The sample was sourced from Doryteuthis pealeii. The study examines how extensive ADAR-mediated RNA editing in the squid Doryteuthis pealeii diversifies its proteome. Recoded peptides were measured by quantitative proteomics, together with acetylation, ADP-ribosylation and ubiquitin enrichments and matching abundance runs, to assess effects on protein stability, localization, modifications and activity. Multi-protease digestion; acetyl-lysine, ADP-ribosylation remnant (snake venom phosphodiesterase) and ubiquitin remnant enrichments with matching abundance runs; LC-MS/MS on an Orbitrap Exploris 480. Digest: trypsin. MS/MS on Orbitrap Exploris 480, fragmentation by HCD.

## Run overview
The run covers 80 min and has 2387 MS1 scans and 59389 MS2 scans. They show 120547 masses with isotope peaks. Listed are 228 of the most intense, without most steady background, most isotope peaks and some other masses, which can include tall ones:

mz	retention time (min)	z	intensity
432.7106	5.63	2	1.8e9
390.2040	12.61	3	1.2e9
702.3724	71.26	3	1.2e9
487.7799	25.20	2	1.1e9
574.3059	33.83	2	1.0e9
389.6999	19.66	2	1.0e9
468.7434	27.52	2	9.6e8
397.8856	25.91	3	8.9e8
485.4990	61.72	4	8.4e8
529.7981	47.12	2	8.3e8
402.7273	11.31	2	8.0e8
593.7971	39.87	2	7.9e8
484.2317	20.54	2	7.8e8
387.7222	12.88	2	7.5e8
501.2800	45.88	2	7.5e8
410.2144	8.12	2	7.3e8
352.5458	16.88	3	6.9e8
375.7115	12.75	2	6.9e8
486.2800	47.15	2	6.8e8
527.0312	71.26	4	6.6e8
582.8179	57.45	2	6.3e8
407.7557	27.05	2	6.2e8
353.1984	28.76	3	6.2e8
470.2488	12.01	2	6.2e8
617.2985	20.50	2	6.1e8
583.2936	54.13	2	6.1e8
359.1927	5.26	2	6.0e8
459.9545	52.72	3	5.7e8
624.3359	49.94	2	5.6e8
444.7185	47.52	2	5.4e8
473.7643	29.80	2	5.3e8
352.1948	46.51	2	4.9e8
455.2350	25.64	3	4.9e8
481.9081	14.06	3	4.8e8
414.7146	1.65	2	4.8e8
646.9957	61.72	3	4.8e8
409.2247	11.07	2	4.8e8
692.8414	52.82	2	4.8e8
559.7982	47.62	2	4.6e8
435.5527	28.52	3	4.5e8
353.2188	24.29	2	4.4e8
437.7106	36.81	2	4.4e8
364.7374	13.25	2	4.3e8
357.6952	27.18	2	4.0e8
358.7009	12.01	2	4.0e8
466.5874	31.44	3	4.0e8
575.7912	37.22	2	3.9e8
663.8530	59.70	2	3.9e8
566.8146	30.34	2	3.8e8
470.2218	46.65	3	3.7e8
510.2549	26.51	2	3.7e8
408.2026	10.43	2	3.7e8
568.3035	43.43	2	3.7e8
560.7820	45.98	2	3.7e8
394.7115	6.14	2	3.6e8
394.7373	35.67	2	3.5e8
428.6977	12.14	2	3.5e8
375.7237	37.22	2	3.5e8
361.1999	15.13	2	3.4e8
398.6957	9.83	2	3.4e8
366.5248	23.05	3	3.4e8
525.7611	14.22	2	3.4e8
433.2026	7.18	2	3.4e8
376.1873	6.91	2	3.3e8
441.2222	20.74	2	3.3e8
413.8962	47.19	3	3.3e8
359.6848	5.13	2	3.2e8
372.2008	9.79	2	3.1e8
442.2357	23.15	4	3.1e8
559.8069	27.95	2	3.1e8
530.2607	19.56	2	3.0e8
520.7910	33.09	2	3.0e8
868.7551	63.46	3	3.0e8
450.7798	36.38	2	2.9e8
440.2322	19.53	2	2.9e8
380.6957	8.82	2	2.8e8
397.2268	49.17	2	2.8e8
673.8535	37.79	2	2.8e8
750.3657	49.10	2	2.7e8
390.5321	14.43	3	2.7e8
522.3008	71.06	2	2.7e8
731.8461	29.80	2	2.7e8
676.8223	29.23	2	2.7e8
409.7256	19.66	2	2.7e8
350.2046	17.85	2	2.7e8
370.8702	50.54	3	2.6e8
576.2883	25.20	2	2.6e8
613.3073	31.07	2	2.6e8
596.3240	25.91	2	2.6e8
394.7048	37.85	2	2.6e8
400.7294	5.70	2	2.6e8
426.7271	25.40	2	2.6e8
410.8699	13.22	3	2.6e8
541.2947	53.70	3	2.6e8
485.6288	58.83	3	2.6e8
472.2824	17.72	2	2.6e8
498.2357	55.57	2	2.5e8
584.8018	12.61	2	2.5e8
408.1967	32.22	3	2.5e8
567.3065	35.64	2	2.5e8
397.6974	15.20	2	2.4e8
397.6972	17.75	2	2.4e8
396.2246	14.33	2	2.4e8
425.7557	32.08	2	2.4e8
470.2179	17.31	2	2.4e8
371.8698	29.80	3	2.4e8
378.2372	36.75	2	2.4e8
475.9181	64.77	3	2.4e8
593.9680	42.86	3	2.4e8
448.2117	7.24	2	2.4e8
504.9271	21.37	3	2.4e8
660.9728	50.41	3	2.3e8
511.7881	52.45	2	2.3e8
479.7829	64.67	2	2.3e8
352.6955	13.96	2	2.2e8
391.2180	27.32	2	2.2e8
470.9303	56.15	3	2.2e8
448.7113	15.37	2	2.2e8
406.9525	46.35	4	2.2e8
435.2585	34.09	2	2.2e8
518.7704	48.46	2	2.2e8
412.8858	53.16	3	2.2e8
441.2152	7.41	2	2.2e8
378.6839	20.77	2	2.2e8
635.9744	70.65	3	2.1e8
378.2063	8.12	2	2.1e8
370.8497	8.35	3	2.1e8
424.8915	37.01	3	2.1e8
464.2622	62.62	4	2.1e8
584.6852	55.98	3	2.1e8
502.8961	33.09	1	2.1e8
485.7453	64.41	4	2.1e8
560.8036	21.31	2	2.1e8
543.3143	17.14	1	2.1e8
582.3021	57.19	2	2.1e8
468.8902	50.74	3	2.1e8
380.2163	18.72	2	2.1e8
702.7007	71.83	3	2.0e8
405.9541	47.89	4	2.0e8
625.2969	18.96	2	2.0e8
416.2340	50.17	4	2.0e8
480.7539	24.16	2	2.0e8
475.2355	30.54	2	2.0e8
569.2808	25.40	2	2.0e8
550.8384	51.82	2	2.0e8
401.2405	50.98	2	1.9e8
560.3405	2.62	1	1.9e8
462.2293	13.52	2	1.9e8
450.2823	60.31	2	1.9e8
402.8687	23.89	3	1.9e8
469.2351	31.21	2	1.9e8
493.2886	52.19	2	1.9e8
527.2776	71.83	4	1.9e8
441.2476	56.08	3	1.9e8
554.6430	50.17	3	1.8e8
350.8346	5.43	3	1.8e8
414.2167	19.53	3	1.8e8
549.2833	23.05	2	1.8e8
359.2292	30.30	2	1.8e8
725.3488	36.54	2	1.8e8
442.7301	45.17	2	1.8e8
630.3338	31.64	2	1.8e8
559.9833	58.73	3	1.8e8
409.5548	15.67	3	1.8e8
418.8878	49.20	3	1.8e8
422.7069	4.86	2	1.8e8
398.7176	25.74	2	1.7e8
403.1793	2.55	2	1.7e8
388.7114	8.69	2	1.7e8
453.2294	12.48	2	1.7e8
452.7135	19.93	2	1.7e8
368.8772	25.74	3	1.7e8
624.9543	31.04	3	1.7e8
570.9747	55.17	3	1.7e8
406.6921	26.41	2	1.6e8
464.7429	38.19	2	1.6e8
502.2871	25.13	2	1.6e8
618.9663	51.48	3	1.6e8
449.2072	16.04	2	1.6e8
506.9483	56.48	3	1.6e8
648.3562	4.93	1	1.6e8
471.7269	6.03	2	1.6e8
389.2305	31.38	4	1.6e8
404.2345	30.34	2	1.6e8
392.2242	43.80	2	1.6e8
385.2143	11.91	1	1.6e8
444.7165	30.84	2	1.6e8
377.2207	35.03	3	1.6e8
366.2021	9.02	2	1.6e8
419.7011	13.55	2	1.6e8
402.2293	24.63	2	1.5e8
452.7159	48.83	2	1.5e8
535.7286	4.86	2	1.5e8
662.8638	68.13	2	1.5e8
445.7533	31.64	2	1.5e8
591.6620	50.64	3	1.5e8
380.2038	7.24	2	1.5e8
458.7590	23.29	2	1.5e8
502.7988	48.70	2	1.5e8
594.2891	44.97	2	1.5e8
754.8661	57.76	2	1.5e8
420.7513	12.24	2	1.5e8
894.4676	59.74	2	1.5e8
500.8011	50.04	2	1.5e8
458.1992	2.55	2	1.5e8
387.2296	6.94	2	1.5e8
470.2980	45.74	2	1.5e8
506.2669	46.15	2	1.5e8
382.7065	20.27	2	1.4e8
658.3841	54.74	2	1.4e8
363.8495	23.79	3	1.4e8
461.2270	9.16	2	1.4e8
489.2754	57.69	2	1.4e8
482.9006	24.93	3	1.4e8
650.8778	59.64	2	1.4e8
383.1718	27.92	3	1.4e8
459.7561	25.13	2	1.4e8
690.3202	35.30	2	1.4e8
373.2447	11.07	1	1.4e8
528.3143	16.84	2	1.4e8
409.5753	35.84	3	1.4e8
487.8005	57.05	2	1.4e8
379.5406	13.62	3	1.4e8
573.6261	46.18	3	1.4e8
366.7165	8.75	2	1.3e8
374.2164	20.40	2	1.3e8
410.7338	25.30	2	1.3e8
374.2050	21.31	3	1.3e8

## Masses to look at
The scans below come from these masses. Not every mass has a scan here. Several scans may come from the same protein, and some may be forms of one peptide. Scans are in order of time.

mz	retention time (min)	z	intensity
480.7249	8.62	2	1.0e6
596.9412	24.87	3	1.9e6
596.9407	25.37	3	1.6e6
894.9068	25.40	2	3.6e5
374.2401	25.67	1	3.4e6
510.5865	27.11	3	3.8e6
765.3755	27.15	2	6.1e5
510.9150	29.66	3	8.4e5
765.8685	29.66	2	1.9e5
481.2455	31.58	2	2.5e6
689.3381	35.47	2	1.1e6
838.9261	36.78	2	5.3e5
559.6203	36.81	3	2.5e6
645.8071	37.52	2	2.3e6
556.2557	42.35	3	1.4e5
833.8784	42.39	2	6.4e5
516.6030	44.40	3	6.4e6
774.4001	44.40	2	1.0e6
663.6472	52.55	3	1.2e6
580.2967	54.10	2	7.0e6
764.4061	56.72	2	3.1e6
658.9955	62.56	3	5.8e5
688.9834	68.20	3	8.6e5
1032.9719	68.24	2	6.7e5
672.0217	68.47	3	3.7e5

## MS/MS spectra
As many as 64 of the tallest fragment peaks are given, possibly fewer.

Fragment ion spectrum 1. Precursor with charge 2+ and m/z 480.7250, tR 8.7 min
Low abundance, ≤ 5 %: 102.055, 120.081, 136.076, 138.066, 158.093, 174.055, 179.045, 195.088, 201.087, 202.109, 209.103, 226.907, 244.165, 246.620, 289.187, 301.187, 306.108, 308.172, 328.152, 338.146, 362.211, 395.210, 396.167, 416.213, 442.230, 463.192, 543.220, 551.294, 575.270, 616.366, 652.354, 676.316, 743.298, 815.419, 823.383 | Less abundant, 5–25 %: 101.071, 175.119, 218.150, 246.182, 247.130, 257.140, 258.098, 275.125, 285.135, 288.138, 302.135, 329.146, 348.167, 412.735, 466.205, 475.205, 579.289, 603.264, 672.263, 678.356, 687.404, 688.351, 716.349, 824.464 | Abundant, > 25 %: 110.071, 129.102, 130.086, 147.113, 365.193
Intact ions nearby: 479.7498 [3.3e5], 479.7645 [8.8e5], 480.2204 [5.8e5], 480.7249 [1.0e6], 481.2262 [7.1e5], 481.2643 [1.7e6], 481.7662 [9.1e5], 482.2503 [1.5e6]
Best hit: none found

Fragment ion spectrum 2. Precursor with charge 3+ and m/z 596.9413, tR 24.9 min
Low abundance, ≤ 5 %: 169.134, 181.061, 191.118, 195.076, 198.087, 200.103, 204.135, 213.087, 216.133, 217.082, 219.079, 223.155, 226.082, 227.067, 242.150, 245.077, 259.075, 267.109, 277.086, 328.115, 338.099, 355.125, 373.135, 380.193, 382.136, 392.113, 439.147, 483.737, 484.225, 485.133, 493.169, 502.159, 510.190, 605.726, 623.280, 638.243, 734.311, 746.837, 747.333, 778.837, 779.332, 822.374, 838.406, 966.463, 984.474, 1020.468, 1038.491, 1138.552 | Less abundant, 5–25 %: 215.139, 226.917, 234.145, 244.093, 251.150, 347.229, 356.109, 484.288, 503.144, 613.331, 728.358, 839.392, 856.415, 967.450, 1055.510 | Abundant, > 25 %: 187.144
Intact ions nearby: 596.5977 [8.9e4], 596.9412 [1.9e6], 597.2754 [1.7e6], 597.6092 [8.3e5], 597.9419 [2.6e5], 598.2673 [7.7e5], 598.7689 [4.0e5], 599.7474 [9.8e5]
Best hit: TLQDEM[Oxidation]AQQDEHLSK [99%]
From: Myosin heavy chain isoform C (MYH, G4V4Y8, Doryteuthis pealeii)
Ion assignments: {"a2": 187.144, "internal AQ": 200.103, "b2": 215.139, "y2-H2O": 216.133, "internal DE-CO": 217.082, "internal M[Oxidation]A": 219.079, "internal HL-CO": 223.155, "internal DE-H2O": 227.067, "y2": 234.145, "internal LQ": 242.150, "internal QD": 244.093, "internal DE": 245.077, "internal HL": 251.150, "internal EM[Oxidation]-H2O": 259.075, "internal EH": 267.109, "internal EM[Oxidation]": 277.086, "y3": 347.229, "internal QDE-H2O": 355.125, "internal QDE": 373.135, "internal EHL": 380.193, "internal DEH": 382.136, "internal DEM[Oxidation]": 392.113, "y8-H2O^2": 483.737, "y8-NH3^2": 484.225, "y4": 484.288, "y5": 613.331, "y6": 728.358, "y13-H2O^2": 778.837, "y13-NH3^2": 779.332, "y7-H2O": 838.406, "y7-NH3": 839.392, "y7": 856.415, "y8-H2O": 966.463, "y8-NH3": 967.450, "y8": 984.474, "y9-NH3": 1038.491, "y9": 1055.510, "y10-CH4SO": 1138.552}

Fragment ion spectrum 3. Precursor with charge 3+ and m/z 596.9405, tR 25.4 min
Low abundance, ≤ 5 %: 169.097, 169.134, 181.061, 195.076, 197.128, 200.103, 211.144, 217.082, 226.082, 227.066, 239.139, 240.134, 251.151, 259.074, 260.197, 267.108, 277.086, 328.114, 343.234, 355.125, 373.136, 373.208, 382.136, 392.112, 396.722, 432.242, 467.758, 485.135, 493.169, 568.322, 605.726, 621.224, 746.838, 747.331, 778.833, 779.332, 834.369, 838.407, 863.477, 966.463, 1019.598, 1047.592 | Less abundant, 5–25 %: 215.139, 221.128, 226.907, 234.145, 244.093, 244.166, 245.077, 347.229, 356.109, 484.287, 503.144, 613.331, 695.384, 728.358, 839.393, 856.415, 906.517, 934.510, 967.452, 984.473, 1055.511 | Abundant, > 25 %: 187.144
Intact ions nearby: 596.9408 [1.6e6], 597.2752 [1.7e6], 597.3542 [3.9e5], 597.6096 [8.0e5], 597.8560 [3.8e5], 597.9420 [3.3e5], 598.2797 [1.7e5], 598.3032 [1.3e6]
Same precursor as scan 2 and at about the same time. The peaks in common include scan 2's y2, y3, y4, y5, y6, y7, y8 and y9.
Best hit: TLQDEM[Oxidation]AQQDEHLSK [99%]
From: Myosin heavy chain isoform C (MYH, G4V4Y8, Doryteuthis pealeii)
Ion assignments: {"a2": 187.144, "b2-H2O": 197.128, "internal AQ": 200.103, "b2": 215.139, "internal DE-CO": 217.082, "internal DE-H2O": 227.066, "y2": 234.145, "internal QD": 244.093, "internal DE": 245.077, "internal HL": 251.151, "internal EM[Oxidation]-H2O": 259.074, "internal EH": 267.108, "internal EM[Oxidation]": 277.086, "y3": 347.229, "internal QDE-H2O": 355.125, "internal QDE": 373.136, "internal DEH": 382.136, "internal DEM[Oxidation]": 392.112, "y4": 484.287, "y5": 613.331, "y6": 728.358, "y13-H2O^2": 778.833, "y13-NH3^2": 779.332, "y7-H2O": 838.407, "y7-NH3": 839.393, "y7": 856.415, "y8-H2O": 966.463, "y8-NH3": 967.452, "y8": 984.473, "y9": 1055.511}

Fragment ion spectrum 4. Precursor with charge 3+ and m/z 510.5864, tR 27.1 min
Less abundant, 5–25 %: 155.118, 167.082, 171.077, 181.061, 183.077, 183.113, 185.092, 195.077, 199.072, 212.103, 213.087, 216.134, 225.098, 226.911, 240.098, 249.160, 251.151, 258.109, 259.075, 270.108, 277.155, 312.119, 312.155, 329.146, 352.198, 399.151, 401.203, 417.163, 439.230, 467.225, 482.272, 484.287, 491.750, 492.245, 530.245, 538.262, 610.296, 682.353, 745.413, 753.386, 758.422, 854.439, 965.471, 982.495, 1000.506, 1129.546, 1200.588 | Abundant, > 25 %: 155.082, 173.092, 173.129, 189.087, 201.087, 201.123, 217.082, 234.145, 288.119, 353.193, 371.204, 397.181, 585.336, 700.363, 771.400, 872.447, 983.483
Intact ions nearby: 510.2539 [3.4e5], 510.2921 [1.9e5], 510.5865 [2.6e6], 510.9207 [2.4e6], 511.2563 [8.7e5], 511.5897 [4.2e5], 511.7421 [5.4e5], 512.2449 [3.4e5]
Best hit: LSEAEQTADTLHSK [99%]
From: Myosin heavy chain isoform C (MYH, G4V4Y8, Doryteuthis pealeii)
Ion assignments: {"internal TA-H2O": 155.082, "internal TA": 173.092, "a2": 173.129, "internal EA-H2O": 183.077, "b2-H2O": 183.113, "internal SE-CO": 189.087, "internal SE-H2O": 199.072, "internal EA": 201.087, "b2": 201.123, "y2-H2O": 216.134, "internal SE": 217.082, "internal HS": 225.098, "y2": 234.145, "internal EQ-H2O": 240.098, "internal LH": 251.151, "internal EQ": 258.109, "internal SEA-H2O": 270.108, "internal SEA": 288.119, "b3-H2O": 312.155, "internal AEQ": 329.146, "internal TLH": 352.198, "y3-H2O": 353.193, "y3": 371.204, "b4": 401.203, "internal SEAE": 417.163, "internal TLHS": 439.230, "internal DTLH": 467.225, "y4": 484.287, "y9-H2O^2": 491.750, "y9-NH3^2": 492.245, "b5": 530.245, "y5": 585.336, "y6-H2O": 682.353, "y6": 700.363, "y7-H2O": 753.386, "y7": 771.400, "y8-H2O": 854.439, "y8": 872.447, "y9-H2O": 982.495, "y9-NH3": 983.483, "y9": 1000.506, "y10": 1129.546, "y11": 1200.588}

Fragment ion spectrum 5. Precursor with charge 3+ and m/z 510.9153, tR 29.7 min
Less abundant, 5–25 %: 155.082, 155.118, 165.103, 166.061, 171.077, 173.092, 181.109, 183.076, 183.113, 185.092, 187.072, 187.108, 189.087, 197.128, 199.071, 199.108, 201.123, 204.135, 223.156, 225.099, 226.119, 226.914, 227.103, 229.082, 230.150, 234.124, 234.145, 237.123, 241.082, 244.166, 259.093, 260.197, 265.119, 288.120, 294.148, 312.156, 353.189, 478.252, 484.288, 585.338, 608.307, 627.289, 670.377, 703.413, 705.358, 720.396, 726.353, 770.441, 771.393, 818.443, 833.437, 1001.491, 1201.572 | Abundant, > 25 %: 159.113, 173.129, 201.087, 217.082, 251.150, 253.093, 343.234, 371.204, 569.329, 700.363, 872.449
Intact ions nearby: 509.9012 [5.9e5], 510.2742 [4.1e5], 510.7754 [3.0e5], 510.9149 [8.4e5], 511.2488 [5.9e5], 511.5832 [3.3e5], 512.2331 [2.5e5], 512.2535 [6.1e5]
Relative to scan 4, the neutral mass is about 0.99 Da heavier. The peaks in common include scan 4's b2, y2, y3, y4, y5, y6, y7 and y8. Shifted by that mass: scan 4's y9 to 1001.491, y11 to 1201.572.
Best hit: LSEAEQ[Deamidated]TADTLHSK [99%]
From: Myosin heavy chain isoform C (MYH, G4V4Y8, Doryteuthis pealeii)
Ion assignments: {"a2": 173.129, "b2-H2O": 183.113, "b2": 201.123, "y2": 234.145, "internal SEA": 288.120, "b3-H2O": 312.156, "y3": 371.204, "y4": 484.288, "y5": 585.338, "y6": 700.363, "y7": 771.393, "y8": 872.449, "y9": 1001.491, "y11": 1201.572}

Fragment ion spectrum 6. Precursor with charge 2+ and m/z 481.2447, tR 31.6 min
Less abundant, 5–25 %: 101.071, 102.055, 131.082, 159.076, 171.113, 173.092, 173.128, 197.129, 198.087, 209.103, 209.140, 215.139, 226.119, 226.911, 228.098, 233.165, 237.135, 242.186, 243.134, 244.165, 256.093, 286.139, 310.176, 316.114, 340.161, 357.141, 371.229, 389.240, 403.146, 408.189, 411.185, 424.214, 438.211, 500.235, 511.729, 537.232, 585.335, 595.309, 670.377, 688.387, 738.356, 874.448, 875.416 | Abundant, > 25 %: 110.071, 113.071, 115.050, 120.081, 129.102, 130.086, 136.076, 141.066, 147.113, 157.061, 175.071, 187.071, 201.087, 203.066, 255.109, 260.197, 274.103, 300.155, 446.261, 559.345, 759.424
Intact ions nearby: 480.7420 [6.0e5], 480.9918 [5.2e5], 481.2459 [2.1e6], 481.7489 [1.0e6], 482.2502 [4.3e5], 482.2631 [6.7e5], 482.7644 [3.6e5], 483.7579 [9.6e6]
Best hit: SDAEIGELK [99%]
From: Myosin heavy chain isoform C (MYH, G4V4Y8, Doryteuthis pealeii)
Ion assignments: {"imm. E": 102.055, "y1-H2O": 129.102, "y1-NH3": 130.086, "y1": 147.113, "a2": 175.071, "b2": 203.066, "y2-H2O": 242.186, "b3-H2O": 256.093, "y2": 260.197, "b3": 274.103, "internal EIG": 300.155, "internal DAE": 316.114, "y3-H2O": 371.229, "y3": 389.240, "b4": 403.146, "y4": 446.261, "y5": 559.345, "y6-H2O": 670.377, "y6": 688.387, "y7": 759.424, "y8": 874.448}

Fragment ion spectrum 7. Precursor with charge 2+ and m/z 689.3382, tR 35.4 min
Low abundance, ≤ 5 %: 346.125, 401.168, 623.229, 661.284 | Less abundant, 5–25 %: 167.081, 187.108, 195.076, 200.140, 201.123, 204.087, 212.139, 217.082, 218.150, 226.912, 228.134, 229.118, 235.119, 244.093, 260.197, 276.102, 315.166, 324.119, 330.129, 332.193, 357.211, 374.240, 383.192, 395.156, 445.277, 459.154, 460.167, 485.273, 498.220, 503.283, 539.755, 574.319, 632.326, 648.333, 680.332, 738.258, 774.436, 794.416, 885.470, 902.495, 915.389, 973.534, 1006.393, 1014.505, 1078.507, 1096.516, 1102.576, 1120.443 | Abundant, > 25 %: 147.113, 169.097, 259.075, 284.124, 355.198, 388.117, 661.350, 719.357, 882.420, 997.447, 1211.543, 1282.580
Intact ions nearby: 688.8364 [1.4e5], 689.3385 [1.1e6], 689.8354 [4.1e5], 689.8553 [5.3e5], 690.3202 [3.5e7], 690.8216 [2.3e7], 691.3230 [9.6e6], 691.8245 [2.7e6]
Best hit: QM[Oxidation]EAQLSELNAK [99%]
From: Myosin heavy chain isoform C (MYH, G4V4Y8, Doryteuthis pealeii)
Ion assignments: {"y1": 147.113, "y2-H2O": 200.140, "y2-NH3": 201.123, "y2": 218.150, "b2-NH3": 259.075, "b2": 276.102, "y3-NH3": 315.166, "y3": 332.193, "b3-NH3": 388.117, "y4": 445.277, "b4-NH3": 459.154, "y5": 574.319, "y6": 661.350, "parent-H2O^2": 680.332, "y7": 774.436, "y8-NH3": 885.470, "y8": 902.495, "b8-H2O": 915.389, "y9": 973.534, "y10": 1102.576}

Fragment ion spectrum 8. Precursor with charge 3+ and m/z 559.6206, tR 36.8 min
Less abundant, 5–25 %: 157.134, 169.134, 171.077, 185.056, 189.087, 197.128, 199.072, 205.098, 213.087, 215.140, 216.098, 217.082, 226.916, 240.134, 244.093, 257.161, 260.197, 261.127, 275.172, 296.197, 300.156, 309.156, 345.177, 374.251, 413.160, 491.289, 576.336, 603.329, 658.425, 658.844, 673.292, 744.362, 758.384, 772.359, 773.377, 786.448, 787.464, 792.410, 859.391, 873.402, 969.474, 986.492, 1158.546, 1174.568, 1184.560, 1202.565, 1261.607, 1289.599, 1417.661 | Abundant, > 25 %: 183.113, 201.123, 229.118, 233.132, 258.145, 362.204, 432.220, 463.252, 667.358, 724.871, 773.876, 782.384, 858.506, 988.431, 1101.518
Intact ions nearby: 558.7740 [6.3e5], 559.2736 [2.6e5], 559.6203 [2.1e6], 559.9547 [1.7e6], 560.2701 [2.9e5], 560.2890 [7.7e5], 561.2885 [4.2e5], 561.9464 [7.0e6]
Best hit: IDDQARSVSELTSQK [99%]
From: Myosin heavy chain isoform C (MYH, G4V4Y8, Doryteuthis pealeii)
Ion assignments: {"internal TS-H2O": 171.077, "internal TS": 189.087, "internal LT-H2O": 197.128, "internal SE-H2O": 199.072, "a2": 201.123, "internal LT": 215.140, "internal SQ": 216.098, "internal SE": 217.082, "b2": 229.118, "internal DQ": 244.093, "y2-H2O": 257.161, "y2-NH3": 258.145, "y2": 275.172, "y3-NH3": 345.177, "y3": 362.204, "y4": 463.252, "y5": 576.336, "y11^2": 603.329, "y12-NH3^2": 658.844, "y12^2": 667.358, "y13^2": 724.871, "y14-H2O^2": 773.377, "y14-NH3^2": 773.876, "y14^2": 782.384, "y7": 792.410, "b10": 1101.518}

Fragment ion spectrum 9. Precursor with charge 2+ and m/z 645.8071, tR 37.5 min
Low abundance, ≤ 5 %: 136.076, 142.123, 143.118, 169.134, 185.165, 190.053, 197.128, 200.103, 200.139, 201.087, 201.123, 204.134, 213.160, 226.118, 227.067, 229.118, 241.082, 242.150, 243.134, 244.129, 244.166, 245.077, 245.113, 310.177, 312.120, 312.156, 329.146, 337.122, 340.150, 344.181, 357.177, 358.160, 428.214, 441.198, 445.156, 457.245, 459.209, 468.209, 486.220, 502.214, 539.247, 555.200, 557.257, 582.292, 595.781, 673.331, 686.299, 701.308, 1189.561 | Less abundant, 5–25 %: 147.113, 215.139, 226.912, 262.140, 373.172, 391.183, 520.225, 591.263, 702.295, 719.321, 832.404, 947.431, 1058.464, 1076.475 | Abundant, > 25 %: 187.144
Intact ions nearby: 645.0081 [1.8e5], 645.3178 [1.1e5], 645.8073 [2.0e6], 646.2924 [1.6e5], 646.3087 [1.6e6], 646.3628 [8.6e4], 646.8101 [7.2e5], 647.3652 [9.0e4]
Best hit: TLEDLQAEEDK [99%]
From: Myosin heavy chain isoform C (MYH, G4V4Y8, Doryteuthis pealeii)
Ion assignments: {"y1": 147.113, "a2": 187.144, "b2-H2O": 197.128, "internal QA": 200.103, "internal AE": 201.087, "internal DL-CO": 201.123, "b2": 215.139, "internal ED-H2O": 227.067, "internal DL": 229.118, "internal LQ": 242.150, "internal LE": 243.134, "y2-H2O": 244.129, "internal ED": 245.077, "y2-NH3": 245.113, "y2": 262.140, "internal QAE": 329.146, "internal LED-H2O": 340.150, "b3": 344.181, "internal DLQ": 357.177, "internal LED": 358.160, "y3-H2O": 373.172, "y3": 391.183, "internal DLQA": 428.214, "b4-H2O": 441.198, "internal AEED": 445.156, "b4": 459.209, "internal EDLQ": 486.220, "y4-H2O": 502.214, "y4": 520.225, "y5": 591.263, "y6-H2O": 701.308, "y6-NH3": 702.295, "y6": 719.321, "y7": 832.404, "y8": 947.431, "y9-H2O": 1058.464, "y9": 1076.475, "y10": 1189.561}

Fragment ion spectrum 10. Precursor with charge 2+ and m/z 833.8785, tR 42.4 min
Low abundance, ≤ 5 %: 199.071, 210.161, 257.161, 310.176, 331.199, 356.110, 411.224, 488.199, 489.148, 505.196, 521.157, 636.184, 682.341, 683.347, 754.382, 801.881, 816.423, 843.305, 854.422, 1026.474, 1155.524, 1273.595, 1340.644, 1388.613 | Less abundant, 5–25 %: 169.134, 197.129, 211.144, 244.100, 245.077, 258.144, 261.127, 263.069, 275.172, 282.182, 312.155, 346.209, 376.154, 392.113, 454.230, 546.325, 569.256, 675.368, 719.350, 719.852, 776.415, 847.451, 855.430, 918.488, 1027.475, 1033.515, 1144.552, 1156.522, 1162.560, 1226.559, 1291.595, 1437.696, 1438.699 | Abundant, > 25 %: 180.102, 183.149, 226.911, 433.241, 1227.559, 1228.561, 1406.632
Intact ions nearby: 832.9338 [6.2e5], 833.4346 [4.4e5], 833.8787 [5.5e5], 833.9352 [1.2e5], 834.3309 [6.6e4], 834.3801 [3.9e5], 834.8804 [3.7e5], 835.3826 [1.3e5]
Best hit: LM[Oxidation]DEEDAATELSAQK [99%]
From: Myosin heavy chain isoform C (MYH, G4V4Y8, Doryteuthis pealeii)
Ion assignments: {"b2-CH4SO": 197.129, "y2-H2O": 257.161, "y2-NH3": 258.144, "b2": 261.127, "y2": 275.172, "b3-CH4SO": 312.155, "y3": 346.209, "b3": 376.154, "internal M[Oxidation]DE": 392.113, "y4": 433.241, "internal DEED": 489.148, "b4": 505.196, "internal M[Oxidation]DEE": 521.157, "y5": 546.325, "y6": 675.368, "y7": 776.415, "parent-CH4SO^2": 801.881, "y8": 847.451, "y9": 918.488, "y10": 1033.515, "y11-H2O": 1144.552, "y11": 1162.560, "y12-H2O": 1273.595, "y12": 1291.595, "y13-H2O": 1388.613, "y13": 1406.632}

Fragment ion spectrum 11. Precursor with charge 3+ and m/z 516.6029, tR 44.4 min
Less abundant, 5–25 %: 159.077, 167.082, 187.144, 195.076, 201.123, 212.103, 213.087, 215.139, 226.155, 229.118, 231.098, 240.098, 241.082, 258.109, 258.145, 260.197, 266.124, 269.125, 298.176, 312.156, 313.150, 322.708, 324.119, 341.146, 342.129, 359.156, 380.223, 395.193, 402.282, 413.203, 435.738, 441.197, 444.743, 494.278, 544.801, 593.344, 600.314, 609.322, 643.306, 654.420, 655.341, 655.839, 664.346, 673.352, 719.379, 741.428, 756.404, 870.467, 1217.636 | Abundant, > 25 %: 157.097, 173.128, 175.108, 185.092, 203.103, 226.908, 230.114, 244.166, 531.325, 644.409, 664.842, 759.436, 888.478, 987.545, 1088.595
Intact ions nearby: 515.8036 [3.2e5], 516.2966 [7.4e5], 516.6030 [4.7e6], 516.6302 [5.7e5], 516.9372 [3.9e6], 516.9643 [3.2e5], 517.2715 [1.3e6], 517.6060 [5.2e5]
Best hit: TTQETVEDLERVK [99%]
From: Myosin heavy chain isoform C (MYH, G4V4Y8, Doryteuthis pealeii)
Ion assignments: {"internal TV-CO": 173.128, "a2": 175.108, "b2-H2O": 185.092, "internal TV": 201.123, "b2": 203.103, "internal TQ-H2O": 212.103, "internal ET-H2O": 213.087, "internal VE": 229.118, "internal TQ": 230.114, "internal ET": 231.098, "internal QE-H2O": 240.098, "internal QE": 258.109, "b3-H2O": 313.150, "y5^2": 322.708, "internal TQE-H2O": 341.146, "internal TQE": 359.156, "y6^2": 380.223, "y3": 402.282, "y7-H2O^2": 435.738, "y7^2": 444.743, "y8^2": 494.278, "y4": 531.325, "y9^2": 544.801, "y10-H2O^2": 600.314, "y10^2": 609.322, "y5": 644.409, "y11-H2O^2": 664.346, "y11-NH3^2": 664.842, "y11^2": 673.352, "y6-H2O": 741.428, "y6": 759.436, "y7-H2O": 870.467, "y7": 888.478, "y8": 987.545, "y9": 1088.595, "y10": 1217.636}

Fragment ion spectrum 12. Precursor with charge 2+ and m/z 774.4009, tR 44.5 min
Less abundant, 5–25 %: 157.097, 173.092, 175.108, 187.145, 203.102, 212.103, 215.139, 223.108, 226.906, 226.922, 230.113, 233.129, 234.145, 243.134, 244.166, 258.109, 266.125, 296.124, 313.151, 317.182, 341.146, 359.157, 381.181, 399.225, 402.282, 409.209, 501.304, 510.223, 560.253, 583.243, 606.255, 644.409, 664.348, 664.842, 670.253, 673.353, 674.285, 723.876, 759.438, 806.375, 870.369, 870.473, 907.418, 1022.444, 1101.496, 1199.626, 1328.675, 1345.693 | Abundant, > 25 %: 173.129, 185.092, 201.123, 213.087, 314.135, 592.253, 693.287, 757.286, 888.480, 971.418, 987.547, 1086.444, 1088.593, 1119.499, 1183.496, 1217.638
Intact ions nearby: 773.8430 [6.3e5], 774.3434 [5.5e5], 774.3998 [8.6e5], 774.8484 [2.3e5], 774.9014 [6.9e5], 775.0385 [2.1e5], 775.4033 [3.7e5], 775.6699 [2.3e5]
Same neutral mass as scan 11, in a different charge state and at about the same time. The peaks in common include scan 11's y3, y5, y6, y7, y8, y9, y10 and y11^2.
Best hit: TTQETVEDLERVK [99%]
From: Myosin heavy chain isoform C (MYH, G4V4Y8, Doryteuthis pealeii)
Ion assignments: {"a2": 175.108, "b2-H2O": 185.092, "b2": 203.102, "b3-H2O": 313.151, "b3-NH3": 314.135, "internal TQE-H2O": 341.146, "internal TQE": 359.157, "y3": 402.282, "y5": 644.409, "y11-H2O^2": 664.348, "y11-NH3^2": 664.842, "y11^2": 673.353, "y12^2": 723.876, "y6": 759.438, "y7-H2O": 870.473, "y7": 888.480, "y8": 987.547, "y9": 1088.593, "y10-H2O": 1199.626, "y10": 1217.638, "y11-NH3": 1328.675, "y11": 1345.693}

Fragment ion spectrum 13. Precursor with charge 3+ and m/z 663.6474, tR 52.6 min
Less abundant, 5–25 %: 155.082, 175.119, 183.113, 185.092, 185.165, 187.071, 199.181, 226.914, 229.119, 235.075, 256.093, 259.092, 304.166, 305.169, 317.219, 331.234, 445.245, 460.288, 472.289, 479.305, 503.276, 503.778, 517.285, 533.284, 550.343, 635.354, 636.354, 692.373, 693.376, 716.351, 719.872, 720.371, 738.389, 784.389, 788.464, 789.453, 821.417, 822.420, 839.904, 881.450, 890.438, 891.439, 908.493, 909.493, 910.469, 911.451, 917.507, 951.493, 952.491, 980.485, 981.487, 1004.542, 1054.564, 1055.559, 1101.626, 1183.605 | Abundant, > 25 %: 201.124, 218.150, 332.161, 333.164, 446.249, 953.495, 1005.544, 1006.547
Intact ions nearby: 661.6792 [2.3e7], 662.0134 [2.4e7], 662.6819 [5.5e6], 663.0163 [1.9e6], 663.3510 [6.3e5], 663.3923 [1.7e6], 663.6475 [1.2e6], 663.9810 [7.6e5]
Best hit: DLEEATM[Oxidation]Q[Deamidated]HESQIATLR [90%]
From: Myosin heavy chain isoform C (MYH, G4V4Y8, Doryteuthis pealeii)
Ion assignments: {"y1": 175.119, "a2": 201.124, "b2": 229.119, "y4": 460.288, "y12^2": 716.351, "y7": 788.464, "y8": 917.507, "y9": 1054.564, "y9 M+1": 1055.559, "y10": 1183.605}

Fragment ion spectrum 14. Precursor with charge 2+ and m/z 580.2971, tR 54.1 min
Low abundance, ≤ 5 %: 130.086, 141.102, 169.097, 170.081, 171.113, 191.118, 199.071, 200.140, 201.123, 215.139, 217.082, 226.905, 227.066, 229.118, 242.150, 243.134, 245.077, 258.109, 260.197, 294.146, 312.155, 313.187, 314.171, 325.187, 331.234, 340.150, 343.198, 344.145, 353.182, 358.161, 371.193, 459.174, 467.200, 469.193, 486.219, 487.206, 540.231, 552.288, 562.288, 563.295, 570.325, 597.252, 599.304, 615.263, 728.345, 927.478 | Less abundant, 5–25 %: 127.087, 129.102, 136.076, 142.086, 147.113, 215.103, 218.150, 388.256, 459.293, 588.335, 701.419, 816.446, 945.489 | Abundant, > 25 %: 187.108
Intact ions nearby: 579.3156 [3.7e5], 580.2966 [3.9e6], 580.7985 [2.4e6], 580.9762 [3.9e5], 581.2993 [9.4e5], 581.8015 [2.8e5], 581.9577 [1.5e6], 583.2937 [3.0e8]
Best hit: DVEDLEAGLAK [99%]
From: Myosin heavy chain isoform C (MYH, G4V4Y8, Doryteuthis pealeii)
Ion assignments: {"y1-H2O": 129.102, "y1-NH3": 130.086, "y1": 147.113, "internal GL": 171.113, "a2": 187.108, "y2-H2O": 200.140, "y2-NH3": 201.123, "b2": 215.103, "internal LE-CO": 215.139, "internal ED-CO": 217.082, "y2": 218.150, "internal ED-H2O": 227.066, "internal VE": 229.118, "internal AGL": 242.150, "internal LE": 243.134, "internal ED": 245.077, "internal EAG": 258.109, "internal AGLA": 313.187, "internal LEA": 314.171, "y3": 331.234, "internal EDL-H2O": 340.150, "b3": 344.145, "internal EDL": 358.161, "internal LEAG": 371.193, "y4": 388.256, "b4": 459.174, "y5": 459.293, "internal EDLE": 487.206, "y6-H2O": 570.325, "y6": 588.335, "y7": 701.419, "y8": 816.446, "y9-H2O": 927.478, "y9": 945.489}

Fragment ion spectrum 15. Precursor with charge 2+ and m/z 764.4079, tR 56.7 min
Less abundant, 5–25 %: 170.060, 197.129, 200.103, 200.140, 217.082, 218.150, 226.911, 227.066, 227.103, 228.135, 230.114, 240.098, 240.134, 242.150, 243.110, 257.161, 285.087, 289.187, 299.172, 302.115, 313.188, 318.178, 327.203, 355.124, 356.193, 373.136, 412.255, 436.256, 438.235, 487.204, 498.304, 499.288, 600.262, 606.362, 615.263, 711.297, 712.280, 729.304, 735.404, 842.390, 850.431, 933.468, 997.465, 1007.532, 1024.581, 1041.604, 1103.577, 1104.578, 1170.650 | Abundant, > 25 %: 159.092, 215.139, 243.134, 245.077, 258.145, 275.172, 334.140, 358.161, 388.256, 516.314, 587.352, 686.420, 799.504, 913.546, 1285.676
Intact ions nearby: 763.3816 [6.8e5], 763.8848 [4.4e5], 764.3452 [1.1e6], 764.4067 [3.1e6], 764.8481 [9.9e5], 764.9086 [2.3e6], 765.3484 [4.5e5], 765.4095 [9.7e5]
Best hit: LEDEQNLVAQLQK [99%]
From: Myosin heavy chain isoform C (MYH, G4V4Y8, Doryteuthis pealeii)
Ion assignments: {"internal AQ": 200.103, "internal NL-CO": 200.140, "a2": 215.139, "internal ED-CO": 217.082, "internal ED-H2O": 227.066, "internal NL": 228.135, "internal QL": 242.150, "internal QN": 243.110, "b2": 243.134, "internal ED": 245.077, "y2-H2O": 257.161, "y2-NH3": 258.145, "y2": 275.172, "internal VAQ": 299.172, "internal AQL": 313.188, "internal NLV": 327.203, "internal DEQ-H2O": 355.124, "internal QNL": 356.193, "b3": 358.161, "internal DEQ": 373.136, "y3": 388.256, "internal LVAQ": 412.255, "b4": 487.204, "y4-H2O": 498.304, "y4-NH3": 499.288, "y4": 516.314, "y5": 587.352, "b5": 615.263, "y6": 686.420, "b6-H2O": 711.297, "b6-NH3": 712.280, "b6": 729.304, "y7": 799.504, "b7": 842.390, "y8": 913.546, "y9-NH3": 1024.581, "y9": 1041.604, "y10": 1170.650, "y11": 1285.676}

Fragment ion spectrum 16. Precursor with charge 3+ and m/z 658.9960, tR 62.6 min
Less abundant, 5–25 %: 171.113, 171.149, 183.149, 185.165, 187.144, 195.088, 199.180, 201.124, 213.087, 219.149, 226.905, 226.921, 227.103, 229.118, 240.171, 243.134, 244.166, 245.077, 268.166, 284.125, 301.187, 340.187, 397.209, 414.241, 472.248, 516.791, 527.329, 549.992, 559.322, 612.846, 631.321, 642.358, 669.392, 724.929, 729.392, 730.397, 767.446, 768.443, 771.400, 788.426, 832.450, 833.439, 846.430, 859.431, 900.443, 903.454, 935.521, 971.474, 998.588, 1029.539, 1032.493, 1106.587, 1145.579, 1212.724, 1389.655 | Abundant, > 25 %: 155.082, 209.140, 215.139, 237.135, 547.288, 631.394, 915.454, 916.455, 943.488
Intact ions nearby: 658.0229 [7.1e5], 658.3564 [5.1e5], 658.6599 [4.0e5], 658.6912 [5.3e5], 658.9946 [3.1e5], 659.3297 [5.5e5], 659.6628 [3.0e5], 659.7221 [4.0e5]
Best hit: LEQTLDELEDNLEREK picked at isotope +1 [90%]
From: Myosin heavy chain isoform C (MYH, G4V4Y8, Doryteuthis pealeii)
Ion assignments: {"a2": 215.139, "b2": 243.134, "y6-NH3": 771.400, "y6": 788.426, "y7": 903.454, "y8": 1032.493, "y9": 1145.579, "y11": 1389.655}

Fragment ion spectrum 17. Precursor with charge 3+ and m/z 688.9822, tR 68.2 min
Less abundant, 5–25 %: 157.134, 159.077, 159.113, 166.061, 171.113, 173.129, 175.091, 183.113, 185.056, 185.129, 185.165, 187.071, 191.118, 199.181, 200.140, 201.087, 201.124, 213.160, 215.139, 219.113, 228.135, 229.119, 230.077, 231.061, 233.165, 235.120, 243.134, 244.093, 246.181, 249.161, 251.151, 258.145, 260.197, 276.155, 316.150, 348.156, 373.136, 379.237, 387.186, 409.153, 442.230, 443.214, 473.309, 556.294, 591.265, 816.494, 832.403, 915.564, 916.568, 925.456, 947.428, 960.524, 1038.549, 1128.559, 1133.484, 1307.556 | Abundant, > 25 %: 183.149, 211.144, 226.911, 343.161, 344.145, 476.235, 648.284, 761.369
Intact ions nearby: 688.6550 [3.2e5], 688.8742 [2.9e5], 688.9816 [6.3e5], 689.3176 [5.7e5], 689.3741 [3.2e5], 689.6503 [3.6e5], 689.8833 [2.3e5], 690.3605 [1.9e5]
Best hit: N[Deamidated]DLVIAMSSGEDAIGDAEEK [95%]
From: Myosin heavy chain isoform C (MYH, G4V4Y8, Doryteuthis pealeii)
Ion assignments: {"b2": 231.061, "internal GDA": 244.093, "y2-H2O": 258.145, "y2": 276.155, "a3": 316.150, "b3": 344.145, "internal GEDA": 373.136, "y3-H2O": 387.186, "b4": 443.214, "y4": 476.235, "b5": 556.294, "y5": 591.265, "y6": 648.284, "y7": 761.369, "y8": 832.403, "y9": 947.428, "y11": 1133.484, "y13": 1307.556}

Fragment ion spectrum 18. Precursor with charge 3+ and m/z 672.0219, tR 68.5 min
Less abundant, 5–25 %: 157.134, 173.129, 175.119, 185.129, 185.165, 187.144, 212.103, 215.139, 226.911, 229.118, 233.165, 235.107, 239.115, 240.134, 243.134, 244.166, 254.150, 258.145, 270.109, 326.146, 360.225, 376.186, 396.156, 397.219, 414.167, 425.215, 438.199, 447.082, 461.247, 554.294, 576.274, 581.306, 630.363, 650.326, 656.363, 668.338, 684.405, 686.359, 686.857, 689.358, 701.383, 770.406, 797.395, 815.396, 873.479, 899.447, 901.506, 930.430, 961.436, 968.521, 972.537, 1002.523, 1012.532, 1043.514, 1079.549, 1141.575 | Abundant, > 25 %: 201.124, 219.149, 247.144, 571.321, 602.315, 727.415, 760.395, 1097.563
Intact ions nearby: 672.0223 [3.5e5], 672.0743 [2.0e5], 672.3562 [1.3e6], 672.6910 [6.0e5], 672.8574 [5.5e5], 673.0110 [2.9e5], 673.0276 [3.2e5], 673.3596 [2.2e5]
Best hit: KLEGDINELEIALDATNR [98%]
From: Myosin heavy chain isoform C (MYH, G4V4Y8, Doryteuthis pealeii)
Ion assignments: {"y1": 175.119, "y4": 461.247, "y5": 576.274, "b6": 656.363, "y6": 689.358, "y7": 760.395, "b7": 770.406, "y8": 873.479, "b8": 899.447, "y9": 1002.523, "b9": 1012.532, "b10": 1141.575}

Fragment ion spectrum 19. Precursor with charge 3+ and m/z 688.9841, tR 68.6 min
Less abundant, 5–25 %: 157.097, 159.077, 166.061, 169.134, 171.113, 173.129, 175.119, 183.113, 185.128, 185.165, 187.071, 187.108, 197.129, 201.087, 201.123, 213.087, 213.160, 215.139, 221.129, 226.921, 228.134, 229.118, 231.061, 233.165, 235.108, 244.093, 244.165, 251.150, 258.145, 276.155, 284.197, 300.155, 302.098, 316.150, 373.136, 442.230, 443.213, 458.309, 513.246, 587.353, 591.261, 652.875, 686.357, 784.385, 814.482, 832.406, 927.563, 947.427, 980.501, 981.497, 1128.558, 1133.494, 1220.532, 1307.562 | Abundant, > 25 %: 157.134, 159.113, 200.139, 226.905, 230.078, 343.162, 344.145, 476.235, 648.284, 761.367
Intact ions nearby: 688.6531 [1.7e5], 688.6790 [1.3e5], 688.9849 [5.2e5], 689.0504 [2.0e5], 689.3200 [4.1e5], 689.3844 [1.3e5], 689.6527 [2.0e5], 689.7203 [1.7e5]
Same precursor as scan 17 and at about the same time. Recurring here: scan 17's y4, y5, y6, y7, y8, y9, y11 and y13.
Best hit: N[Deamidated]DLVIAMSSGEDAIGDAEEK [60%]; NDLVIAMSSGEDAIGDAEEK picked at isotope +1 [30%]
From: Myosin heavy chain isoform C (MYH, G4V4Y8, Doryteuthis pealeii)
Ion assignments under the best match: {"b2": 231.061, "internal GDA": 244.093, "y2-H2O": 258.145, "y2": 276.155, "internal VIA": 284.197, "internal DAI": 300.155, "internal GED": 302.098, "a3": 316.150, "b3": 344.145, "internal GEDA": 373.136, "b4": 443.213, "y4": 476.235, "y5": 591.261, "y6": 648.284, "y7": 761.367, "y8": 832.406, "y9": 947.427, "y11": 1133.494, "y12": 1220.532, "y13": 1307.562}

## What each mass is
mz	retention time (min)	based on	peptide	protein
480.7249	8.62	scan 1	unknown	-
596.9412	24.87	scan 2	TLQDEM[Oxidation]AQQDEHLSK	MYH
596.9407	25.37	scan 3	TLQDEM[Oxidation]AQQDEHLSK	MYH
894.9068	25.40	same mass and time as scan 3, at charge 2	TLQDEM[Oxidation]AQQDEHLSK	MYH
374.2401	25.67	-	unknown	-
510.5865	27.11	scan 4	LSEAEQTADTLHSK	MYH
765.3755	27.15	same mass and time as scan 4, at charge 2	LSEAEQTADTLHSK	MYH
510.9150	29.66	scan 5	LSEAEQ[Deamidated]TADTLHSK	MYH
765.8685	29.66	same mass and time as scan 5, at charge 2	LSEAEQ[Deamidated]TADTLHSK	MYH
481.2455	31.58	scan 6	SDAEIGELK	MYH
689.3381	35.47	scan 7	QM[Oxidation]EAQLSELNAK	MYH
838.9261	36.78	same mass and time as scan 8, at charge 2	IDDQARSVSELTSQK	MYH
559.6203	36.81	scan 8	IDDQARSVSELTSQK	MYH
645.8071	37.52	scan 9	TLEDLQAEEDK	MYH
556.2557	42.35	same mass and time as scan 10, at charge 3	LM[Oxidation]DEEDAATELSAQK	MYH
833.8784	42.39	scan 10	LM[Oxidation]DEEDAATELSAQK	MYH
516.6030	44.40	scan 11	TTQETVEDLERVK	MYH
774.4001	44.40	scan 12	TTQETVEDLERVK	MYH
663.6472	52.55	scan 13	DLEEATM[Oxidation]Q[Deamidated]HESQIATLR	MYH
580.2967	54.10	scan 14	DVEDLEAGLAK	MYH
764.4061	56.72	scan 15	LEDEQNLVAQLQK	MYH
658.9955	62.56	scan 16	LEQTLDELEDNLEREK picked at isotope +1	MYH
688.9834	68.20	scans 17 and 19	N[Deamidated]DLVIAMSSGEDAIGDAEEK	MYH
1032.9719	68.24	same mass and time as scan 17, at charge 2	N[Deamidated]DLVIAMSSGEDAIGDAEEK	MYH
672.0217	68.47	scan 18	KLEGDINELEIALDATNR	MYH

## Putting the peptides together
- Scans 2, 3, 4, 5, 6, 7, 8, 9, 10, 11, 12, 13, 14, 15, 16, 17, 18 and 19: 14 peptides of Myosin heavy chain isoform C (MYH, G4V4Y8, Doryteuthis pealeii). These scans cover residues 885-904, 926-940, 943-951, 953-963, 977-991, 1006-1016, 1027-1042, 1061-1073, 1094-1106, 1177-1193, 1251-1277, 1397-1410 and 1617-1634 of its 1948 residues.